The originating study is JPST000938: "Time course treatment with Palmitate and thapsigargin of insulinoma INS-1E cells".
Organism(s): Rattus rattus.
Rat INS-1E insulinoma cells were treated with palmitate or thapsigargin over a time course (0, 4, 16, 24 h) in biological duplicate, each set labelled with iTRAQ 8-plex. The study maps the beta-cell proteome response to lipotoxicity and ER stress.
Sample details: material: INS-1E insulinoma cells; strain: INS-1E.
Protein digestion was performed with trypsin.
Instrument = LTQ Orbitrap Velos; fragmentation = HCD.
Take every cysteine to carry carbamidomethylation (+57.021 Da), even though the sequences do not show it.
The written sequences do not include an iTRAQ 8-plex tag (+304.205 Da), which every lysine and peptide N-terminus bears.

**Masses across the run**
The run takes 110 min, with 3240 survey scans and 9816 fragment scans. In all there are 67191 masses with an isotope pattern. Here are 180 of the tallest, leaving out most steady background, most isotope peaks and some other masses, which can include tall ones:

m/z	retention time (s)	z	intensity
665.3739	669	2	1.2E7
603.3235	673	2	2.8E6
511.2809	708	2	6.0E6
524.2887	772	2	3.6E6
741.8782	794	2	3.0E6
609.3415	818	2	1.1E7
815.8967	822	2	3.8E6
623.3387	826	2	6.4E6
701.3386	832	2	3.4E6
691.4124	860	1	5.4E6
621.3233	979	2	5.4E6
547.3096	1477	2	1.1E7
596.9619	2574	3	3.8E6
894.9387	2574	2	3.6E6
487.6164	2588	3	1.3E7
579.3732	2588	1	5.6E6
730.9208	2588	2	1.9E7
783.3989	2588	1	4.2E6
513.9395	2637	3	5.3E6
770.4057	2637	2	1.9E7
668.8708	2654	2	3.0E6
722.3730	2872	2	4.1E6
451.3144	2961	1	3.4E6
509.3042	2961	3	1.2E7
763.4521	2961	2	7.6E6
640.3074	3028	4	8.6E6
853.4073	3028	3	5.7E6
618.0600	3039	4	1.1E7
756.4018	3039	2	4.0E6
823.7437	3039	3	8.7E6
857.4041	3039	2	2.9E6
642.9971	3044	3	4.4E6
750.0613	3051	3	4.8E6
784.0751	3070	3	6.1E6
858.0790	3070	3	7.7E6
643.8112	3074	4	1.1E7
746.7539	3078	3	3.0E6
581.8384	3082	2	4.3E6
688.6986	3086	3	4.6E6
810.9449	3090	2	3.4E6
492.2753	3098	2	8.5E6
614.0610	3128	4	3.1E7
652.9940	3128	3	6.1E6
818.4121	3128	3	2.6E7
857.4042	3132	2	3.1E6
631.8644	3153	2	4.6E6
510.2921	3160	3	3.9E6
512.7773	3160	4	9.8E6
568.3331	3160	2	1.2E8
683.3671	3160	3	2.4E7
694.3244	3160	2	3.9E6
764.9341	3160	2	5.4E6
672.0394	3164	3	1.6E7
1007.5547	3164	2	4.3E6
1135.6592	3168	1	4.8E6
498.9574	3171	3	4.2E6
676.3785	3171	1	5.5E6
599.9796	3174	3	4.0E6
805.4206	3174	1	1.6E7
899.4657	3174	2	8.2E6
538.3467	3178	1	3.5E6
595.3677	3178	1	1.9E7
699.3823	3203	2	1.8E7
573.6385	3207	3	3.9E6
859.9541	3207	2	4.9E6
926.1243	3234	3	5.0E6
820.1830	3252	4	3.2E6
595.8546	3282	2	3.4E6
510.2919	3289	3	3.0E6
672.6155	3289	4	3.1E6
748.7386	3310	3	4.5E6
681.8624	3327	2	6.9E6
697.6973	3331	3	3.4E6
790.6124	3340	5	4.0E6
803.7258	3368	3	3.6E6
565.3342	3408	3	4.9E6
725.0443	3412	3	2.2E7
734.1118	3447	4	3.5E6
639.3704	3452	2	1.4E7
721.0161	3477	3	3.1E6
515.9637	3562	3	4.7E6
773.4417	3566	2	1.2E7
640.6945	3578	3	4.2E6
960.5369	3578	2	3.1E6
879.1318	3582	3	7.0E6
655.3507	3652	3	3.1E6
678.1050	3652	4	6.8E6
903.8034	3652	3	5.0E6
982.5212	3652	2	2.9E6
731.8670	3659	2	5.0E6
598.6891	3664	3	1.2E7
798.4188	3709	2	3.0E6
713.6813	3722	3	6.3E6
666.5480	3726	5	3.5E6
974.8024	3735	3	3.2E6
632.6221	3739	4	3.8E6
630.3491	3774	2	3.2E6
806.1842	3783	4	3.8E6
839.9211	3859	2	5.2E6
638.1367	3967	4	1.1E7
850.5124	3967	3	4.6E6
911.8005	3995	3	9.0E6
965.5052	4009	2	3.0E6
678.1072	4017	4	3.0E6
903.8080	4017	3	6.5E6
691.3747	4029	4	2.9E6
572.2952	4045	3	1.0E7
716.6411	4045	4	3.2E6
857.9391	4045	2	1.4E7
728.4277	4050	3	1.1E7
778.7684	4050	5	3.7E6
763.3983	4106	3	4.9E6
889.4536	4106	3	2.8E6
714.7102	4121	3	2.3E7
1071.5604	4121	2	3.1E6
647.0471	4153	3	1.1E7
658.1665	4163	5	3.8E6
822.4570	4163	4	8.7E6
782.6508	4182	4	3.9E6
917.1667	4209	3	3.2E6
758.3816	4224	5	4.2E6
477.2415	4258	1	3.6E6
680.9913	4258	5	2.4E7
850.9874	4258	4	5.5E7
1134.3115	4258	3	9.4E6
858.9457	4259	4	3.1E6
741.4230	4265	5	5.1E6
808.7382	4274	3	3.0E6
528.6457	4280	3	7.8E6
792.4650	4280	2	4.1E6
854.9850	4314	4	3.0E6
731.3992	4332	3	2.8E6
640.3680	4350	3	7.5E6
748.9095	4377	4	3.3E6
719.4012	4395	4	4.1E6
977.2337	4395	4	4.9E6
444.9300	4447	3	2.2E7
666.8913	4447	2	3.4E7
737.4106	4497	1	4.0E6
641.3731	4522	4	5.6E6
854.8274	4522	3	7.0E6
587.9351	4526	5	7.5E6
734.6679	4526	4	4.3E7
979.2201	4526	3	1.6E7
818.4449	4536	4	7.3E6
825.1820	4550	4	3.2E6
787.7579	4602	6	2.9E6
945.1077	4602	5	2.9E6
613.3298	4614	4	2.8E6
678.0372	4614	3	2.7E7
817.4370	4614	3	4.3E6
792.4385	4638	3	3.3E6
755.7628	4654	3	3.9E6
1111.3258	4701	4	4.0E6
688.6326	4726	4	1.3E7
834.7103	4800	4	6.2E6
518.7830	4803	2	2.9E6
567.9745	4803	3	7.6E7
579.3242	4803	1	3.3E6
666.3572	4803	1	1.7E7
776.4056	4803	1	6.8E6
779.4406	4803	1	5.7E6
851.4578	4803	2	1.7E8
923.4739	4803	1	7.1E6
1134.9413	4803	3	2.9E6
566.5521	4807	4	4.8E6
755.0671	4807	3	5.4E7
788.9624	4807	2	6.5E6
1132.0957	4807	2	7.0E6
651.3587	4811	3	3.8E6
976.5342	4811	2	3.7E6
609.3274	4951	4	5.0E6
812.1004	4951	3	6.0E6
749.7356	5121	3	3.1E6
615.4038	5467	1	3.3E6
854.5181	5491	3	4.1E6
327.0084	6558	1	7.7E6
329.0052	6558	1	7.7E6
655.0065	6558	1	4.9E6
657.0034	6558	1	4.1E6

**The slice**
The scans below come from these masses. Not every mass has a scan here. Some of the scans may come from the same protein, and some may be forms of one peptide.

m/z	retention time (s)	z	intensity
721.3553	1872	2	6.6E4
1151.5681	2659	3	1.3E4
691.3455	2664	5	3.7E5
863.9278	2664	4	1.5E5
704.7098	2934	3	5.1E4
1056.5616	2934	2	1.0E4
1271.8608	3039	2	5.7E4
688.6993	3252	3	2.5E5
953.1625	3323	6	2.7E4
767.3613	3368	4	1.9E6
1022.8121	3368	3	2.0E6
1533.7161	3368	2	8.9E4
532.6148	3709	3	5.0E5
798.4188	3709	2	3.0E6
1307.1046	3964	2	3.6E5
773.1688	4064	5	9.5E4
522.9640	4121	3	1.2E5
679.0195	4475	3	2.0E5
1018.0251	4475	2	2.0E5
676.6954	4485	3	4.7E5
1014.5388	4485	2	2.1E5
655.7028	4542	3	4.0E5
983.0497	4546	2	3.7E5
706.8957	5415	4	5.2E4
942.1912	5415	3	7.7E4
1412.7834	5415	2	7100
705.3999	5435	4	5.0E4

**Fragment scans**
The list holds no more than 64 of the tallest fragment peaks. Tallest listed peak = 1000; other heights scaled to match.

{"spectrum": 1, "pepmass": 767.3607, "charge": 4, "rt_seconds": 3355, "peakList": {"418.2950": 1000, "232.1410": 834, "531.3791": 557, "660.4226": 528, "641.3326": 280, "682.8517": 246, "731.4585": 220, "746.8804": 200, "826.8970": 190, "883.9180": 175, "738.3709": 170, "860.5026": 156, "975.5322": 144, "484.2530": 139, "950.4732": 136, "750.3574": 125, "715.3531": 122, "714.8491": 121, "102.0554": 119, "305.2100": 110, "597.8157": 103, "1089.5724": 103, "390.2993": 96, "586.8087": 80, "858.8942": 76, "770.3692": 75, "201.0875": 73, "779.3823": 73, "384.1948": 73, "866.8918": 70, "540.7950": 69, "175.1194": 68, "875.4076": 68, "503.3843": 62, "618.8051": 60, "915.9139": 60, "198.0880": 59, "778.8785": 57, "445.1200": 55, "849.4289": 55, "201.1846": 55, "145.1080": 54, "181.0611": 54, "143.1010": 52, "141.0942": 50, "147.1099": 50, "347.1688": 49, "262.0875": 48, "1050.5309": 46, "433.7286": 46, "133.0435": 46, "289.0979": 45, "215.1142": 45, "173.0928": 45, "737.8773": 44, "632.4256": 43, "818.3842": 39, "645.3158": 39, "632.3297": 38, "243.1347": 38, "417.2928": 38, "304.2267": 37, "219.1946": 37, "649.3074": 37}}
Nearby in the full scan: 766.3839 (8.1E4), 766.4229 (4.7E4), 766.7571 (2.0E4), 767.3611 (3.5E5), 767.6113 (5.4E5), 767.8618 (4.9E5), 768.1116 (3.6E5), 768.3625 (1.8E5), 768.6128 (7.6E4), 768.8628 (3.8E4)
Top hit: LIEAEDNM(ox)NCQM(ox)SNITVTYRDGR (0.99)
Peaks accounted for: immonium E at 102.0554 | immonium C(cam) at 133.0435 | int. EA-CO at 173.0928 | y1 at 175.1194 | int. EA at 201.0875 | y2-NH3 at 215.1142 | y2 at 232.1410 | y4-H2O^2+ at 243.1347 | int. NM(ox) at 262.0875 | int. CQ at 289.0979 | intact tag at 305.2100 | y3 at 347.1688 | y6^2+ at 384.1948 | a1 at 390.2993 | b1 at 418.2950 | y7^2+ at 433.7286 | y8^2+ at 484.2530 | a2 at 503.3843 | b2 at 531.3791 | y9^2+ at 540.7950 | y10^2+ at 597.8157 | y11-H2O^2+ at 632.3297 | a3 at 632.4256 | y11^2+ at 641.3326 | y5-NH3 at 649.3074 | b3 at 660.4226 | y12-CH4SO^2+ at 682.8517 | y12^2+ at 714.8491 | y12^2+ isotope at 715.3531 | b4 at 731.4585 | y13-CH4SO^2+ at 746.8804 | y6-NH3 at 750.3574 | y13-NH3^2+ at 770.3692 | y13^2+ at 778.8785 | y13^2+ isotope at 779.3823 | y14-CH4SO^2+ at 826.8970 | y7-NH3 at 849.4289 | y14^2+ at 858.8942 | b5 at 860.5026 | y15-CH4SO^2+ at 883.9180 | y15^2+ at 915.9139 | y8-NH3 at 950.4732 | b6 at 975.5322 | b7 at 1089.5724

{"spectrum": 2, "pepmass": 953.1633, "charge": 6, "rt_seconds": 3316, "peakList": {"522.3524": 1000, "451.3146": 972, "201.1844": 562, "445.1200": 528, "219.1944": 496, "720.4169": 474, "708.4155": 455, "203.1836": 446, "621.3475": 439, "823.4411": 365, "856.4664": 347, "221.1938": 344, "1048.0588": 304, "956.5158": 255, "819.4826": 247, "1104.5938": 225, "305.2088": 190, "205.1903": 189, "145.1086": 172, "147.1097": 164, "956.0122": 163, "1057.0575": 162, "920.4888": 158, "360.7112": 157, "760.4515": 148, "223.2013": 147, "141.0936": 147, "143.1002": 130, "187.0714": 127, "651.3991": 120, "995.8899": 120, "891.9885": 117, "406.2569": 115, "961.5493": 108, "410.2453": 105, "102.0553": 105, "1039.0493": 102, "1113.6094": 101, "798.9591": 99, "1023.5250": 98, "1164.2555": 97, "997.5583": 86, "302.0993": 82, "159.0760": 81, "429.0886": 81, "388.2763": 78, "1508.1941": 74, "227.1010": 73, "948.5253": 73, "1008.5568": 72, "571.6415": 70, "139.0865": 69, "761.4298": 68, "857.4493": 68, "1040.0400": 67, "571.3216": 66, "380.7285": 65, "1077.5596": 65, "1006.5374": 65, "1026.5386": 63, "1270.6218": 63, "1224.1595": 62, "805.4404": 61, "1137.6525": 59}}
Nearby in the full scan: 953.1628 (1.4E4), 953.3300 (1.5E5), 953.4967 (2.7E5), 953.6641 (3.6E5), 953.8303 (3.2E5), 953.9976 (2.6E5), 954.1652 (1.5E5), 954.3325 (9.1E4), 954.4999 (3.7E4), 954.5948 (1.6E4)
Top hit: TTNVVEESKDAGATTIPETKPEVVKGECNM(ox)ENAENGEAK (0.99)
Peaks accounted for: immonium E at 102.0553 | int. DA-CO at 159.0760 | int. DA at 187.0714 | int. PE at 227.1010 | intact tag at 305.2088 | b1 at 406.2569 | y1 at 451.3146 | y2 at 522.3524 | b3 at 621.3475 | y3 at 651.3991 | y4 at 708.4155 | b4 at 720.4169 | int. PETK at 760.4515 | b9^2+ at 798.9591 | y5-NH3 at 805.4404 | b5 at 819.4826 | b10^2+ at 856.4664 | b11^2+ at 891.9885 | b12^2+ at 920.4888 | b6 at 948.5253 | b13^2+ at 956.0122 | b13^2+ isotope at 956.5158 | b20^3+ at 995.8899 | b14^2+ at 1006.5374 | b15-H2O^2+ at 1048.0588 | b15^2+ at 1057.0575 | b7 at 1077.5596 | b16-H2O^2+ at 1104.5938 | b16^2+ at 1113.6094

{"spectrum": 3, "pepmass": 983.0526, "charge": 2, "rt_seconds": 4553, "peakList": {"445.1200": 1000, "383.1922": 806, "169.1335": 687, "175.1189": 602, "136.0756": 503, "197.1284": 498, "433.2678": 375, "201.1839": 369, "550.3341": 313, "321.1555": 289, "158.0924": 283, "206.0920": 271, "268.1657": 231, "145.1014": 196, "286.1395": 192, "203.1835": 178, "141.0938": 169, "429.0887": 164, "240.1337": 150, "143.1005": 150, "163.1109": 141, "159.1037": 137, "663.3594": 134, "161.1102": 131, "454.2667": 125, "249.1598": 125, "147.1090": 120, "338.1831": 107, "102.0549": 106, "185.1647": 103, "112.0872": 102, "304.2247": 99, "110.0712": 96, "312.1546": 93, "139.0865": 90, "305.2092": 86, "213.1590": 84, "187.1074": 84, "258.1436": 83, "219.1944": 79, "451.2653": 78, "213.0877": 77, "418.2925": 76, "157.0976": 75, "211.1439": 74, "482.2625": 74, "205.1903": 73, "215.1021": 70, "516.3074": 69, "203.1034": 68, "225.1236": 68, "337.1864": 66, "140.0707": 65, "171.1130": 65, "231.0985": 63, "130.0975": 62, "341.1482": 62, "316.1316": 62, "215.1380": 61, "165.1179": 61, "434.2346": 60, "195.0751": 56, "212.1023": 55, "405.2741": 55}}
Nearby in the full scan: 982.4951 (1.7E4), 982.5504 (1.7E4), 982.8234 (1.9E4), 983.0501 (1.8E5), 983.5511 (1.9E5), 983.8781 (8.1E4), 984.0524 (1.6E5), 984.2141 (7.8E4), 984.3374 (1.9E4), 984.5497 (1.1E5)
Top hit: QTELGSLPVADVLYR (0.90)
Peaks accounted for: immonium E at 102.0549 | immonium R-NH3 at 112.0872 | immonium Y at 136.0756 | y1-NH3 at 158.0924 | y1 at 175.1189 | int. LGS-H2O at 240.1337 | int. LGS at 258.1436 | int. PVA at 268.1657 | int. VAD at 286.1395 | intact tag at 305.2092 | y2-NH3 at 321.1555 | y2 at 338.1831 | int. PVAD at 383.1922 | a1 at 405.2741 | b1 at 433.2678 | y3-NH3 at 434.2346 | y3 at 451.2653 | int. PVADV at 482.2625 | b2-H2O at 516.3074 | y4 at 550.3341 | b3 at 663.3594

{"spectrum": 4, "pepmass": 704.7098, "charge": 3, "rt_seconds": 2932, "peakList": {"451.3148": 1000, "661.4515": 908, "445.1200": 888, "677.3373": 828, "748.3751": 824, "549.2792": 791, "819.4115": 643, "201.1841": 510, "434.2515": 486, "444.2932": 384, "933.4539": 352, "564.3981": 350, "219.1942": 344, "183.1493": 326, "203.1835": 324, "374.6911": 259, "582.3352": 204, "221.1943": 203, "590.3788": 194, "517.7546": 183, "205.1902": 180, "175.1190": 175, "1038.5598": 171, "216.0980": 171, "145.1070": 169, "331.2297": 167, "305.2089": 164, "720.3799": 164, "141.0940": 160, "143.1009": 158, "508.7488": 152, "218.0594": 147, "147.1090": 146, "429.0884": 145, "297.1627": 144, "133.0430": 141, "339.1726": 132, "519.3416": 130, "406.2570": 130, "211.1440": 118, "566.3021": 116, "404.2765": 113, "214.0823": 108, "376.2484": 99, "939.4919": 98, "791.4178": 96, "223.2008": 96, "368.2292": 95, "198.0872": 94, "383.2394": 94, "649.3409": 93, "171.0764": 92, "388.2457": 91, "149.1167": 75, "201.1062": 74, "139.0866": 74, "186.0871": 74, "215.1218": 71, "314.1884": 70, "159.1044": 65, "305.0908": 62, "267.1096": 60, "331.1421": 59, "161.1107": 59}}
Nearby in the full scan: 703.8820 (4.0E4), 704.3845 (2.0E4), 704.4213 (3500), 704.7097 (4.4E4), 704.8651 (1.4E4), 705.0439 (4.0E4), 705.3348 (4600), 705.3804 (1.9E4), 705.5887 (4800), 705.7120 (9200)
Top hit: EDQAANTSCGLPLK (0.99)
Peaks accounted for: immonium C(cam) at 133.0430 | int. LP-CO at 183.1493 | int. AN at 186.0871 | int. NT-H2O at 198.0872 | int. LP at 211.1440 | int. NT at 216.0980 | int. CG at 218.0594 | int. SCG at 305.0908 | intact tag at 305.2089 | int. CGL at 331.1421 | y3^2+ at 331.2297 | a1 at 406.2570 | b1 at 434.2515 | y1 at 451.3148 | b2 at 549.2792 | y2 at 564.3981 | a3 at 649.3409 | y3 at 661.4515 | b3 at 677.3373 | a4 at 720.3799 | b4 at 748.3751 | a5 at 791.4178 | b5 at 819.4115 | b6 at 933.4539

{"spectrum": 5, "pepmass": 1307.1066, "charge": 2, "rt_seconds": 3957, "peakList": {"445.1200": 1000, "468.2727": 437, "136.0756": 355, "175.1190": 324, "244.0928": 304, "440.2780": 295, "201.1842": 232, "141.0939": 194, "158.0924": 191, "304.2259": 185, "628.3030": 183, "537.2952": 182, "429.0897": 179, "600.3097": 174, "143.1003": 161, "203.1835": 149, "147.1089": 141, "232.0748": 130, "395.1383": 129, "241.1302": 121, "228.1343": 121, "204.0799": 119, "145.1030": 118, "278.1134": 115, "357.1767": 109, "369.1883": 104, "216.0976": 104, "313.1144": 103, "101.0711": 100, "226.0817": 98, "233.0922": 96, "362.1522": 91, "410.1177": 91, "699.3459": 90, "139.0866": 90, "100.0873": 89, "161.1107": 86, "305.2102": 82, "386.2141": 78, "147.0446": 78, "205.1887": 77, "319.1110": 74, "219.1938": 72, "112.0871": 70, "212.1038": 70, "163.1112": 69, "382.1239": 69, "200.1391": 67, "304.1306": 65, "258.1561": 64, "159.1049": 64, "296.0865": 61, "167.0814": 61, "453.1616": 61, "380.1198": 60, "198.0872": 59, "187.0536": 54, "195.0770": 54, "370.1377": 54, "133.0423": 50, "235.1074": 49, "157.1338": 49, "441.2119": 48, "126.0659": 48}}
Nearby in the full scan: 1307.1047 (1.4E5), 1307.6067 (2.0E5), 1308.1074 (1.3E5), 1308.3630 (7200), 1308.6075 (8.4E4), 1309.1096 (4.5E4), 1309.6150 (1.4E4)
Top hit: none found

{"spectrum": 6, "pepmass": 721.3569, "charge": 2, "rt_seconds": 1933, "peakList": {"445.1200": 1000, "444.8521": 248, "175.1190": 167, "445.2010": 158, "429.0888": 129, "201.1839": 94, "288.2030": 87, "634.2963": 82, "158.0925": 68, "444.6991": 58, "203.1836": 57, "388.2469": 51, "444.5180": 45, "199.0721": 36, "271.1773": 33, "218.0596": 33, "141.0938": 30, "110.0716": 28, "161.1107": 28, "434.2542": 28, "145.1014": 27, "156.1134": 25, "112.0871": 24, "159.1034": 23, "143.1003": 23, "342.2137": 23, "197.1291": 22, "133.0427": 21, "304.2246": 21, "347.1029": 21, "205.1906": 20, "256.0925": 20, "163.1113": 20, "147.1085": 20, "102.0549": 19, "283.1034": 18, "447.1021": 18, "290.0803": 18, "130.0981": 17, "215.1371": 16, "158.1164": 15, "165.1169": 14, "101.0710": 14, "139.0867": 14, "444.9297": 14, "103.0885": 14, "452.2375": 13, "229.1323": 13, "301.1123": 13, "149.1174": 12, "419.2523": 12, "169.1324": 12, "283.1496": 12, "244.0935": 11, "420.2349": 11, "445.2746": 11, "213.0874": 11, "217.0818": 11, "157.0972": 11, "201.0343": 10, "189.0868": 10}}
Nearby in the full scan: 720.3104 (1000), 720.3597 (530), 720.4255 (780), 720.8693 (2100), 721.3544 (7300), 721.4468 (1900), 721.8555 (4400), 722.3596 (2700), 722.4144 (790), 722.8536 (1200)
Top hit: no peptide assigned

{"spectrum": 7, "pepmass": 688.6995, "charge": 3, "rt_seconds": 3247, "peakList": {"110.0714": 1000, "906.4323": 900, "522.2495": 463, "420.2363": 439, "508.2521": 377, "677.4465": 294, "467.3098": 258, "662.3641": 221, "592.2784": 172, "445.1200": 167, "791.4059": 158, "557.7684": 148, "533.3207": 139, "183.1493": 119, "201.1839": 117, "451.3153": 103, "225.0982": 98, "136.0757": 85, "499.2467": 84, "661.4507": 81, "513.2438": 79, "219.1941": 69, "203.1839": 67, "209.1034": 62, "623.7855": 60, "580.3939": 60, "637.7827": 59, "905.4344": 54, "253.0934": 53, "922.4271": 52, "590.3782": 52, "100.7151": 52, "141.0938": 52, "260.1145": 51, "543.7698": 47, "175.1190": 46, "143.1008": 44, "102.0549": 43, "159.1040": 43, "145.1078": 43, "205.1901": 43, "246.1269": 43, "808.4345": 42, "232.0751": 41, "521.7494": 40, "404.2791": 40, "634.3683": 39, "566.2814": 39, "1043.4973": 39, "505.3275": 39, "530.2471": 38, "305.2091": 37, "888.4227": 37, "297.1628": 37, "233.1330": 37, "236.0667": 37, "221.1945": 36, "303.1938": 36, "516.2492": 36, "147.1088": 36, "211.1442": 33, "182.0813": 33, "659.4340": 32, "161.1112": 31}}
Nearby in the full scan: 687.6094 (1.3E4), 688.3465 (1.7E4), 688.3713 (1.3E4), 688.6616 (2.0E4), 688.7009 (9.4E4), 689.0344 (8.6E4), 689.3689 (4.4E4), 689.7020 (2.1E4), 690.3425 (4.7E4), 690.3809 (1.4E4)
Top hit: DLEEDHACIP(ox)IK (0.55)
Peaks accounted for: immonium E at 102.0549 | immonium H at 110.0714 | int. HA at 209.1034 | int. DH-CO at 225.0982 | int. AC at 232.0751 | int. DH at 253.0934 | intact tag at 305.2091 | b1 at 420.2363 | y1 at 451.3153 | a2 at 505.3275 | b6-H2O^2+ at 513.2438 | b6^2+ at 522.2495 | b2 at 533.3207 | b7^2+ at 557.7684 | a3 at 634.3683 | b8^2+ at 637.7827 | y3-H2O at 659.4340 | b3 at 662.3641 | y3 at 677.4465 | b4 at 791.4059 | b5-H2O at 888.4227 | b5 at 906.4323 | b6 at 1043.4973

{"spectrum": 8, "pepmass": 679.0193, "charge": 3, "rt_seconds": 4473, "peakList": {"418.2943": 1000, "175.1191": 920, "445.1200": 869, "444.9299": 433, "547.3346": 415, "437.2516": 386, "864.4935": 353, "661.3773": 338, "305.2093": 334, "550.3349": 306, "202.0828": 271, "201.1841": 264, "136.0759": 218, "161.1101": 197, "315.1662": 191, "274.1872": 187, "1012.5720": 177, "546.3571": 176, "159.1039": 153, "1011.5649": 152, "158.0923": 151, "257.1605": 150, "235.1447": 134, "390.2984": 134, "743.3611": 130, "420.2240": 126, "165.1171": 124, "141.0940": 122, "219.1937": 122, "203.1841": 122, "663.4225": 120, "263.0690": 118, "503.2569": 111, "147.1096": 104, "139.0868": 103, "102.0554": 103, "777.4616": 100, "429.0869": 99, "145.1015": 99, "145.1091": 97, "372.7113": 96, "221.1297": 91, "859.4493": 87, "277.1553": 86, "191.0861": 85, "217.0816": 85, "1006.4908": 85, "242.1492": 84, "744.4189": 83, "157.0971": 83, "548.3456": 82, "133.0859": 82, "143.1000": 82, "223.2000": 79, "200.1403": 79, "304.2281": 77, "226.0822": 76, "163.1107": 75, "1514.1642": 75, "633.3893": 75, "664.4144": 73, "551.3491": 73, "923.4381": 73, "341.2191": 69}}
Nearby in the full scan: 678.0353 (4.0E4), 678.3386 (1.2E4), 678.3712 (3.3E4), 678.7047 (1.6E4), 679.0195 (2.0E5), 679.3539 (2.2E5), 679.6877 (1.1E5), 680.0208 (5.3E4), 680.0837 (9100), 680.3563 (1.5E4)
Top hit: IENM(ox)DTFSNLLYVR (0.99)
Peaks accounted for: immonium E at 102.0554 | immonium Y at 136.0759 | y1-NH3 at 158.0923 | y1 at 175.1191 | int. SN at 202.0828 | int. DT at 217.0816 | y2-NH3 at 257.1605 | int. M(ox)D at 263.0690 | y2 at 274.1872 | int. LY at 277.1553 | intact tag at 305.2093 | int. SNL at 315.1662 | int. NLL at 341.2191 | a1 at 390.2984 | b1 at 418.2943 | y3-NH3 at 420.2240 | y3 at 437.2516 | b2 at 547.3346 | b2 isotope at 548.3456 | y4 at 550.3349 | a3 at 633.3893 | b3 at 661.3773 | y5 at 663.4225 | y5 isotope at 664.4144 | b4-CH4SO at 744.4189 | y6 at 777.4616 | b5-CH4SO at 859.4493 | y7 at 864.4935 | b5 at 923.4381 | b6-H2O at 1006.4908 | y8 at 1011.5649 | y8 isotope at 1012.5720

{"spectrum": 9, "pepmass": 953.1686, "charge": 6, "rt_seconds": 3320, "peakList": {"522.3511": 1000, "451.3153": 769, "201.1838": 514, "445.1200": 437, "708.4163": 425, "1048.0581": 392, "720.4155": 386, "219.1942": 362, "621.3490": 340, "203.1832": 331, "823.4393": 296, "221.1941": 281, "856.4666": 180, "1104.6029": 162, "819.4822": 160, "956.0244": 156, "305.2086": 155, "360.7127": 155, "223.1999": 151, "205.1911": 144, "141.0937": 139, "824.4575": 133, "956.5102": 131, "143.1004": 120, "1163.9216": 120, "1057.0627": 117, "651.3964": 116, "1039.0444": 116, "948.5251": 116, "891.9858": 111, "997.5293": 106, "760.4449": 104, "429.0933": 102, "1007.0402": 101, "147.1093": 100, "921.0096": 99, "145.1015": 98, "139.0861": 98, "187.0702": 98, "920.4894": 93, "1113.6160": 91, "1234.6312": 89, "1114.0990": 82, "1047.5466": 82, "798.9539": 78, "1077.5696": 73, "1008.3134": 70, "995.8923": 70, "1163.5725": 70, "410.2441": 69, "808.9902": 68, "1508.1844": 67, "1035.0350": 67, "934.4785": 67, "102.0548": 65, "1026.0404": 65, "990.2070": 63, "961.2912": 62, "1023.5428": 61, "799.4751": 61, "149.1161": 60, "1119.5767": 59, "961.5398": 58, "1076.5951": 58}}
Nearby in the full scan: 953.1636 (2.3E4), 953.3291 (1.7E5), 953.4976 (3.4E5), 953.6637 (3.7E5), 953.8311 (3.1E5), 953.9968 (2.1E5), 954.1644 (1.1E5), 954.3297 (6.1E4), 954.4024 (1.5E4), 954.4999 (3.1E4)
Same precursor as scan 2 and at about the same time. Recurring here: that scan's b13^2+, b15^2+, b16^2+, b20^3+, y1, y2, y3 and y4.
Top hit: TTNVVEESKDAGATTIPETKPEVVKGECNM(ox)ENAENGEAK (0.90)
Peaks accounted for: immonium E at 102.0548 | int. DA at 187.0702 | intact tag at 305.2086 | y1 at 451.3153 | y2 at 522.3511 | b3 at 621.3490 | y3 at 651.3964 | y4 at 708.4163 | b4 at 720.4155 | int. PETK at 760.4449 | b9^2+ at 798.9539 | b5 at 819.4822 | b10^2+ at 856.4666 | b11^2+ at 891.9858 | b12^2+ at 920.4894 | y6-NH3 at 934.4785 | b6 at 948.5251 | b13^2+ at 956.0244 | b13^2+ isotope at 956.5102 | b20^3+ at 995.8923 | b14-H2O^2+ at 997.5293 | b15-H2O^2+ at 1048.0581 | b15^2+ at 1057.0627 | b7 at 1077.5696 | b16-H2O^2+ at 1104.6029 | b16^2+ at 1113.6160 | b16^2+ isotope at 1114.0990

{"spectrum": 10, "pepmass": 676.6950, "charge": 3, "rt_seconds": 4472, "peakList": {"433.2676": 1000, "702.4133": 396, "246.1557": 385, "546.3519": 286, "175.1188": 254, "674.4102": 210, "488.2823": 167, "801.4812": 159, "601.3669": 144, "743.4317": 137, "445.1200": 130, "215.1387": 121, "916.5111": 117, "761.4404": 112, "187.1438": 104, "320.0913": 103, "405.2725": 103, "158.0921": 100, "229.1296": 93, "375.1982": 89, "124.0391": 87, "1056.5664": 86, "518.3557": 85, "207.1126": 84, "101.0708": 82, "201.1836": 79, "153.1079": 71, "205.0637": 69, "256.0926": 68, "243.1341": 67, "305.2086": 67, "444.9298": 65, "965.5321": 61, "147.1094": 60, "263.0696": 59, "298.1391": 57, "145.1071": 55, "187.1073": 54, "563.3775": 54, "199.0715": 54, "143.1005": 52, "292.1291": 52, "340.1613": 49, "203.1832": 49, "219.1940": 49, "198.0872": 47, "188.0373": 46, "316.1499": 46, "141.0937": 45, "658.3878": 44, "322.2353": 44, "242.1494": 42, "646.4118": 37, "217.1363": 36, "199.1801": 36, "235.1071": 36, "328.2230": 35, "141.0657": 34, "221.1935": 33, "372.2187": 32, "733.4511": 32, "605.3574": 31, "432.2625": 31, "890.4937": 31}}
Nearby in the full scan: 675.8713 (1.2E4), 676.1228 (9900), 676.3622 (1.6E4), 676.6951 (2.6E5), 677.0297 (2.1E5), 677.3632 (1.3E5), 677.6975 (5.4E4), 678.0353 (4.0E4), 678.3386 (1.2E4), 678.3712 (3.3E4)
Top hit: QLQSFGM(ox)DVTLLEAR (0.99)
Peaks accounted for: immonium Q at 101.0708 | y1-NH3 at 158.0921 | y1 at 175.1188 | int. TL-CO at 187.1438 | int. GM(ox) at 205.0637 | int. SF-CO at 207.1126 | int. TL at 215.1387 | y2-NH3 at 229.1296 | int. SF at 235.1071 | int. LQ at 242.1494 | int. LE at 243.1341 | y2 at 246.1557 | int. M(ox)D at 263.0696 | int. SFG at 292.1291 | int. DVT-H2O at 298.1391 | intact tag at 305.2086 | int. DVT at 316.1499 | int. GM(ox)D at 320.0913 | int. TLL at 328.2230 | y3 at 375.1982 | a1 at 405.2725 | b1 at 433.2676 | y4 at 488.2823 | a2 at 518.3557 | b2 at 546.3519 | y5 at 601.3669 | a3 at 646.4118 | b3 at 674.4102 | y6 at 702.4133 | a4 at 733.4511 | b4-H2O at 743.4317 | b4 at 761.4404 | y7 at 801.4812 | b5-H2O at 890.4937 | y8 at 916.5111 | b6 at 965.5321 | y10-CH4SO at 1056.5664

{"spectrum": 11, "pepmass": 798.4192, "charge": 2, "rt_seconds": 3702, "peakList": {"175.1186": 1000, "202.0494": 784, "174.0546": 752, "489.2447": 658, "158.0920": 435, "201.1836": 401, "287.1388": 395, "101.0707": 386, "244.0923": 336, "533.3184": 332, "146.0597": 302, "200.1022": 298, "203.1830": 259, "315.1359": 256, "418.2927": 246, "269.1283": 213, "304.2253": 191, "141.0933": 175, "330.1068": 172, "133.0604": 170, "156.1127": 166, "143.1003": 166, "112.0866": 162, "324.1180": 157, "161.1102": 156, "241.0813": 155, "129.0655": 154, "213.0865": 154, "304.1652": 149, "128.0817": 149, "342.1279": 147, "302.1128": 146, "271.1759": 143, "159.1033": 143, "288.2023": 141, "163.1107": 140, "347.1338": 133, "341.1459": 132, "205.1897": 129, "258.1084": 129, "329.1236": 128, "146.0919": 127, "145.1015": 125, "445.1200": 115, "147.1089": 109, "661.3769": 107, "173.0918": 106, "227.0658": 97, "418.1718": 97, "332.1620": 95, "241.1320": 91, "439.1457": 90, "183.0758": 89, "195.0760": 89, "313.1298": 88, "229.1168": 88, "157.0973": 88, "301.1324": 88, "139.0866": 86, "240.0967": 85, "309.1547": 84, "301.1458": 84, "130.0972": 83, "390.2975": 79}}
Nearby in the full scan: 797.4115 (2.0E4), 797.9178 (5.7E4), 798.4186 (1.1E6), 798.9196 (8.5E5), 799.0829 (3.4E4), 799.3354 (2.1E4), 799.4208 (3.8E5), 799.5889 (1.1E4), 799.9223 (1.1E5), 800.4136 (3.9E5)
Top hit: LDQETAQW(diox)LR (0.85)
Peaks accounted for: immonium Q at 101.0707 | immonium R-NH3 at 112.0866 | y1-NH3 at 158.0920 | y1 at 175.1186 | y2-NH3 at 271.1759 | y2 at 288.2023 | int. TAQ at 301.1458 | a1 at 390.2975 | int. AQW(diox) at 418.1718 | b1 at 418.2927 | y3-NH3 at 489.2447 | b2 at 533.3184 | b3 at 661.3769

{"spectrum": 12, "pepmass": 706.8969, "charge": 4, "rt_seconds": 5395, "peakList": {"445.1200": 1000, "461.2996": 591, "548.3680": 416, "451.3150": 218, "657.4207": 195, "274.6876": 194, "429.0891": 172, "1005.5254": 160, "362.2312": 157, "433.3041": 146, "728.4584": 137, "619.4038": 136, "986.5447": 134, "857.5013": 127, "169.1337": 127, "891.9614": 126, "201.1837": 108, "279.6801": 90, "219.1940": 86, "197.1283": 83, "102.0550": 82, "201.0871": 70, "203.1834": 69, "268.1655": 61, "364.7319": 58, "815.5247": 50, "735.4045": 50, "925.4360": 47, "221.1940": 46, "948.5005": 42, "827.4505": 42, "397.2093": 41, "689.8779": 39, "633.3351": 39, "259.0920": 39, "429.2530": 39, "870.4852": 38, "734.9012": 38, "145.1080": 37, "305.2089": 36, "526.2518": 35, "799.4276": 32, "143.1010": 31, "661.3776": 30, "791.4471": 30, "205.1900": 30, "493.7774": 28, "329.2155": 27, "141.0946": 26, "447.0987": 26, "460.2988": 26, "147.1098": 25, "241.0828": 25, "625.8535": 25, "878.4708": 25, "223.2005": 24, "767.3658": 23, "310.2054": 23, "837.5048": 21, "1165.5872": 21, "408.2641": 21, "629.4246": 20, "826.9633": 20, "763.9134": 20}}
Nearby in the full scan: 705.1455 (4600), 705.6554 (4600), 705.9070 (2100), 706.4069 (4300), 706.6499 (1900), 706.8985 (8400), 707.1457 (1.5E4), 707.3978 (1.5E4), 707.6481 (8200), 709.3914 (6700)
Top hit: GVPVAEEVSALFAGELNPVAPK, carrying a sodium ion in place of a proton (+21.982 Da) at an undetermined site (0.90)
Peaks accounted for: immonium E at 102.0550 | int. VP-CO at 169.1337 | int. VP at 197.1283 | int. AE at 201.0871 | int. EE-H2O at 241.0828 | int. EE at 259.0920 | int. PVA at 268.1655 | y2^2+ at 274.6876 | intact tag at 305.2089 | y3^2+ at 310.2054 | b1 at 362.2312 | int. PVAE at 397.2093 | y5^2+ at 408.2641 | a2 at 433.3041 | y1 at 451.3150 | b2 at 461.2996 | int. PVAEE at 526.2518 | y2 at 548.3680 | y3 at 619.4038 | y9^2+ at 625.8535 | a4 at 629.4246 | b4 at 657.4207 | y10^2+ at 661.3776 | b5 at 728.4584 | y11^2+ at 734.9012 | y11^2+ isotope at 735.4045 | y12^2+ at 791.4471 | y5 at 815.5247 | y13^2+ at 826.9633 | b6 at 857.5013 | y14^2+ at 870.4852 | b7 at 986.5447

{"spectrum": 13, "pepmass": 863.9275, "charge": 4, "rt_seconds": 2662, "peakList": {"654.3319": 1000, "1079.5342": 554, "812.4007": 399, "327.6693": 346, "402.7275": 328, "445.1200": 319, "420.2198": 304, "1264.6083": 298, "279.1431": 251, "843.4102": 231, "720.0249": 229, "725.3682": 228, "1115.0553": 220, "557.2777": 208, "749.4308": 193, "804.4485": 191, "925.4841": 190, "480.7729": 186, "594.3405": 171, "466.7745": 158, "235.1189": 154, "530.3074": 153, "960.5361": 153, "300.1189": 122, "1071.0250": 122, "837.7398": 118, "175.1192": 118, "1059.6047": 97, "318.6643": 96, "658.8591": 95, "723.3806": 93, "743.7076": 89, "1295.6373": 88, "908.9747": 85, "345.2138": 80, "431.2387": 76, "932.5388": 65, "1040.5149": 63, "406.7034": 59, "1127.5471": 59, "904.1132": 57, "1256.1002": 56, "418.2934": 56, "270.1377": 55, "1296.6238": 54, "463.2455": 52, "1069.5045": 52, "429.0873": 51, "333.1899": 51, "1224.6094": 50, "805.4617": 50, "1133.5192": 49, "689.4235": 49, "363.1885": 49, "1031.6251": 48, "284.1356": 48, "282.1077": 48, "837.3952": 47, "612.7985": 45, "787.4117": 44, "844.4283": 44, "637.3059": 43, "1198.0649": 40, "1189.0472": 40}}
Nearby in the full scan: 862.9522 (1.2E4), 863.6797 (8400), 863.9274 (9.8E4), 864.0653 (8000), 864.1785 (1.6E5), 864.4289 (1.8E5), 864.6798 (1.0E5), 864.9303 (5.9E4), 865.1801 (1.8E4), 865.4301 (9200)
Top hit: IRDDGVVQEEQSRPEDAPSDLSAPHSSAR (0.99)
Peaks accounted for: y1 at 175.1192 | int. PH at 235.1189 | y5-H2O^2+ at 270.1377 | y5^2+ at 279.1431 | int. PSD-H2O at 282.1077 | int. PSD at 300.1189 | y6-H2O^2+ at 318.6643 | y6^2+ at 327.6693 | y3 at 333.1899 | b3^2+ at 345.2138 | y7^2+ at 363.1885 | b4^2+ at 402.7275 | y8^2+ at 406.7034 | b1 at 418.2934 | y4 at 420.2198 | b5^2+ at 431.2387 | y9^2+ at 463.2455 | b6^2+ at 480.7729 | b7^2+ at 530.3074 | y5 at 557.2777 | b8^2+ at 594.3405 | y12^2+ at 612.7985 | y6-NH3 at 637.3059 | y6 at 654.3319 | b9^2+ at 658.8591 | b3 at 689.4235 | b16^3+ at 720.0249 | b10^2+ at 723.3806 | y7 at 725.3682 | b17^3+ at 743.7076 | b11^2+ at 787.4117 | b4 at 804.4485 | b4 isotope at 805.4617 | y8 at 812.4007 | b20^3+ at 843.4102 | b13^2+ at 908.9747 | y9 at 925.4841 | a6 at 932.5388 | b6 at 960.5361 | a7 at 1031.6251 | y10 at 1040.5149 | b7 at 1059.6047 | b16-NH3^2+ at 1071.0250 | b16^2+ at 1079.5342 | b17^2+ at 1115.0553 | y11 at 1127.5471 | y21^2+ at 1133.5192 | y22-NH3^2+ at 1189.0472 | y12 at 1224.6094 | b20-NH3^2+ at 1256.1002 | b20^2+ at 1264.6083 | y13 at 1295.6373 | y24^2+ at 1296.6238

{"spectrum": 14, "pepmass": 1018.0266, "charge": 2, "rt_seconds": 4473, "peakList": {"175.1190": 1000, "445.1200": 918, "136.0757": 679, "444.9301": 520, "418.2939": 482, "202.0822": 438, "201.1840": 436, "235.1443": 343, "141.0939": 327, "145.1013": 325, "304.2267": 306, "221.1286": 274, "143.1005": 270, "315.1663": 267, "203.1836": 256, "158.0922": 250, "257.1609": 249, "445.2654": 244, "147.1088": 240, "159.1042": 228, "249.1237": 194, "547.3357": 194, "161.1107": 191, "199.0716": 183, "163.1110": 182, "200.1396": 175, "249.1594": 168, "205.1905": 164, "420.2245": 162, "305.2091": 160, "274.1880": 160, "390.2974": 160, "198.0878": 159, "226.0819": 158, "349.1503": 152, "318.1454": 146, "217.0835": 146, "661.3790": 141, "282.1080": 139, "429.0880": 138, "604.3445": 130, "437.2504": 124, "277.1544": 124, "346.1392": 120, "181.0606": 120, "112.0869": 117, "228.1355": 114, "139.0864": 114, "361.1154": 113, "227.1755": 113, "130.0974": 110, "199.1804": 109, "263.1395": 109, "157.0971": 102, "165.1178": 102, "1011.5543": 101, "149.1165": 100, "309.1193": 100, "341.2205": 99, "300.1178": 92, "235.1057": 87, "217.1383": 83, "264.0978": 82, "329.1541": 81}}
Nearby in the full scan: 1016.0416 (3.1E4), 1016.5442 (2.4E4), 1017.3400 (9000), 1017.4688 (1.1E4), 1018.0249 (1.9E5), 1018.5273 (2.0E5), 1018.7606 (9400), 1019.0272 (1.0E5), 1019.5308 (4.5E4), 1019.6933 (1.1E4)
The same neutral mass as scan 8, in a different charge state and at about the same time. The peaks in common include scan 8's b1, b2, b3, y1, y2, y3 and y8.
Top hit: IENM(ox)DTFSNLLYVR (0.99)
Peaks accounted for: immonium R-NH3 at 112.0869 | immonium Y at 136.0757 | y1-NH3 at 158.0922 | y1 at 175.1190 | y2-NH3 at 257.1609 | y2 at 274.1880 | intact tag at 305.2091 | int. SNL at 315.1663 | int. NLL at 341.2205 | int. FSN at 349.1503 | a1 at 390.2974 | b1 at 418.2939 | y3-NH3 at 420.2245 | y3 at 437.2504 | b2 at 547.3357 | b3 at 661.3790 | y8 at 1011.5543

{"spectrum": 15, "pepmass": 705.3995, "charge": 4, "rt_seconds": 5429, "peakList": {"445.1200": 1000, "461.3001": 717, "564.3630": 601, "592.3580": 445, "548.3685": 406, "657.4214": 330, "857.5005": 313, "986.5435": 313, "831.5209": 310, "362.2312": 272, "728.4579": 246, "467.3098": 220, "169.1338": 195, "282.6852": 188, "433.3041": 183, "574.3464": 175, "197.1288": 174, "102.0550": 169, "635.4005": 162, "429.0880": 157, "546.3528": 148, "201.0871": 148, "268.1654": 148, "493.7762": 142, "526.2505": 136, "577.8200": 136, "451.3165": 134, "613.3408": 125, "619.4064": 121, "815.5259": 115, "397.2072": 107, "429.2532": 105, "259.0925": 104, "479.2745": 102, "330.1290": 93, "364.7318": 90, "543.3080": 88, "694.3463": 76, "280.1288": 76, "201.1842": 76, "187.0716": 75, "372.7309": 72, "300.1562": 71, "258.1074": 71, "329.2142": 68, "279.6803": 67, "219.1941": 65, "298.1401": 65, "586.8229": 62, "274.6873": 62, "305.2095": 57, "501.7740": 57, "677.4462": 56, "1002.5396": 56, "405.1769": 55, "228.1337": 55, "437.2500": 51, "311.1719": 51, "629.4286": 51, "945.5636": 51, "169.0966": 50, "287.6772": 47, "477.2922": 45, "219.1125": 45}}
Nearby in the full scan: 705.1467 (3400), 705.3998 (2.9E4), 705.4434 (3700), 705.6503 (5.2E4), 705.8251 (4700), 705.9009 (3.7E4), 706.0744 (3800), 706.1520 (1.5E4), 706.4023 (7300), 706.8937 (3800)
Against scan 12, the neutral mass is about 5.99 Da lighter. Recurring here: scan 12's b1, b2, b4, b5, b6, b7 and y1.
Top hit: GVPVAEEVSALFAGELNPVAP(ox)K (0.55); else GVPVAEEVSALFAGELNP(ox)VAPK (0.20)
Fragments explained for the first candidate: immonium E at 102.0550 | int. AGE at 258.1074 | int. PVA at 268.1654 | y2^2+ at 282.6852 | int. VAE at 300.1562 | intact tag at 305.2095 | int. NPV at 311.1719 | int. AEE at 330.1290 | b1 at 362.2312 | int. PVAE at 397.2072 | int. FAGE at 405.1769 | a2 at 433.3041 | y1 at 451.3165 | b2 at 461.3001 | int. PVAEE at 526.2505 | y2-H2O at 546.3528 | y2 at 564.3630 | a4 at 629.4286 | y3 at 635.4005 | b4 at 657.4214 | b5 at 728.4579 | y5 at 831.5209 | b6 at 857.5005 | y6 at 945.5636 | b7 at 986.5435

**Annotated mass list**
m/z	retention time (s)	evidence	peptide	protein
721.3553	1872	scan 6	no label	-
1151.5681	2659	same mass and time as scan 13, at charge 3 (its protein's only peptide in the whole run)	IRDDGVVQEEQSRPEDAPSDLSAPHSSAR	Ppp4r1 (rests on one peptide)
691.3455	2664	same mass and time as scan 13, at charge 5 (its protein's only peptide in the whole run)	IRDDGVVQEEQSRPEDAPSDLSAPHSSAR	Ppp4r1 (rests on one peptide)
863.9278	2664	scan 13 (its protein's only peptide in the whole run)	IRDDGVVQEEQSRPEDAPSDLSAPHSSAR	Ppp4r1 (rests on one peptide)
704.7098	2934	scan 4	EDQAANTSCGLPLK	Hectd4
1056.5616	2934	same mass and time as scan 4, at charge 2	EDQAANTSCGLPLK	Hectd4
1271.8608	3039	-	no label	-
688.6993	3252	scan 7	DLEEDHACIP(ox)IK (uncertain)	Eef2, if the peptide is right
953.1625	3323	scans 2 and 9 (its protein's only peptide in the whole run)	TTNVVEESKDAGATTIPETKPEVVKGECNM(ox)ENAENGEAK	Hmgn5 (rests on one peptide)
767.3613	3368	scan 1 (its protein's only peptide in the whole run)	LIEAEDNM(ox)NCQM(ox)SNITVTYRDGR	Snrpd3 (rests on one peptide)
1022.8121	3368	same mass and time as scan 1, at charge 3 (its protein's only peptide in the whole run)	LIEAEDNM(ox)NCQM(ox)SNITVTYRDGR	Snrpd3 (rests on one peptide)
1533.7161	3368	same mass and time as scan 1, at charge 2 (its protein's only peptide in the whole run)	LIEAEDNM(ox)NCQM(ox)SNITVTYRDGR	Snrpd3 (rests on one peptide)
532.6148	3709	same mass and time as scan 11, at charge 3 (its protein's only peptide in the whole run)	LDQETAQW(diox)LR	Pgm2 (rests on one peptide)
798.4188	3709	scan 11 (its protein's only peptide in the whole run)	LDQETAQW(diox)LR	Pgm2 (rests on one peptide)
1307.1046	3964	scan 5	no label	-
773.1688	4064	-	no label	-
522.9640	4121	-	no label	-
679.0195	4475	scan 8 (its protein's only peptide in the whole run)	IENM(ox)DTFSNLLYVR	Cdc23 (rests on one peptide)
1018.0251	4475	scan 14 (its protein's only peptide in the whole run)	IENM(ox)DTFSNLLYVR	Cdc23 (rests on one peptide)
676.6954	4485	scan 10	QLQSFGM(ox)DVTLLEAR	Kdm1a
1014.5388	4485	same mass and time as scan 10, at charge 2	QLQSFGM(ox)DVTLLEAR	Kdm1a
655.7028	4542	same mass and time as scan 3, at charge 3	QTELGSLPVADVLYR	Hectd4
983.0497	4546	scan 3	QTELGSLPVADVLYR	Hectd4
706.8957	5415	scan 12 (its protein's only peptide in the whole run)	GVPVAEEVSALFAGELNPVAPK plus a sodium ion in place of a proton (+21.982 Da), site not determined	Ap3d1 (rests on one peptide)
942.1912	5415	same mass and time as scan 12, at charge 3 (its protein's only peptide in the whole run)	GVPVAEEVSALFAGELNPVAPK + a sodium ion in place of a proton (+21.982 Da) (site open)	Ap3d1 (rests on one peptide)
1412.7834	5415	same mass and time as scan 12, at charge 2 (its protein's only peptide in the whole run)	GVPVAEEVSALFAGELNPVAPK, carrying a sodium ion in place of a proton (+21.982 Da) at an undetermined site	Ap3d1 (rests on one peptide)
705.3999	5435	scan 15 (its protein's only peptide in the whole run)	GVPVAEEVSALFAGELNPVAP(ox)K (uncertain)	Ap3d1, if the peptide is right (rests on one peptide)

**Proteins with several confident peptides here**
- Scans 3 and 4: 2 peptides of HECT domain E3 ubiquitin protein ligase 4 (Hectd4, A0A8I5ZZM0, Rattus norvegicus). These scans cover residues 332-346 and 590-603 of its 4506 residues.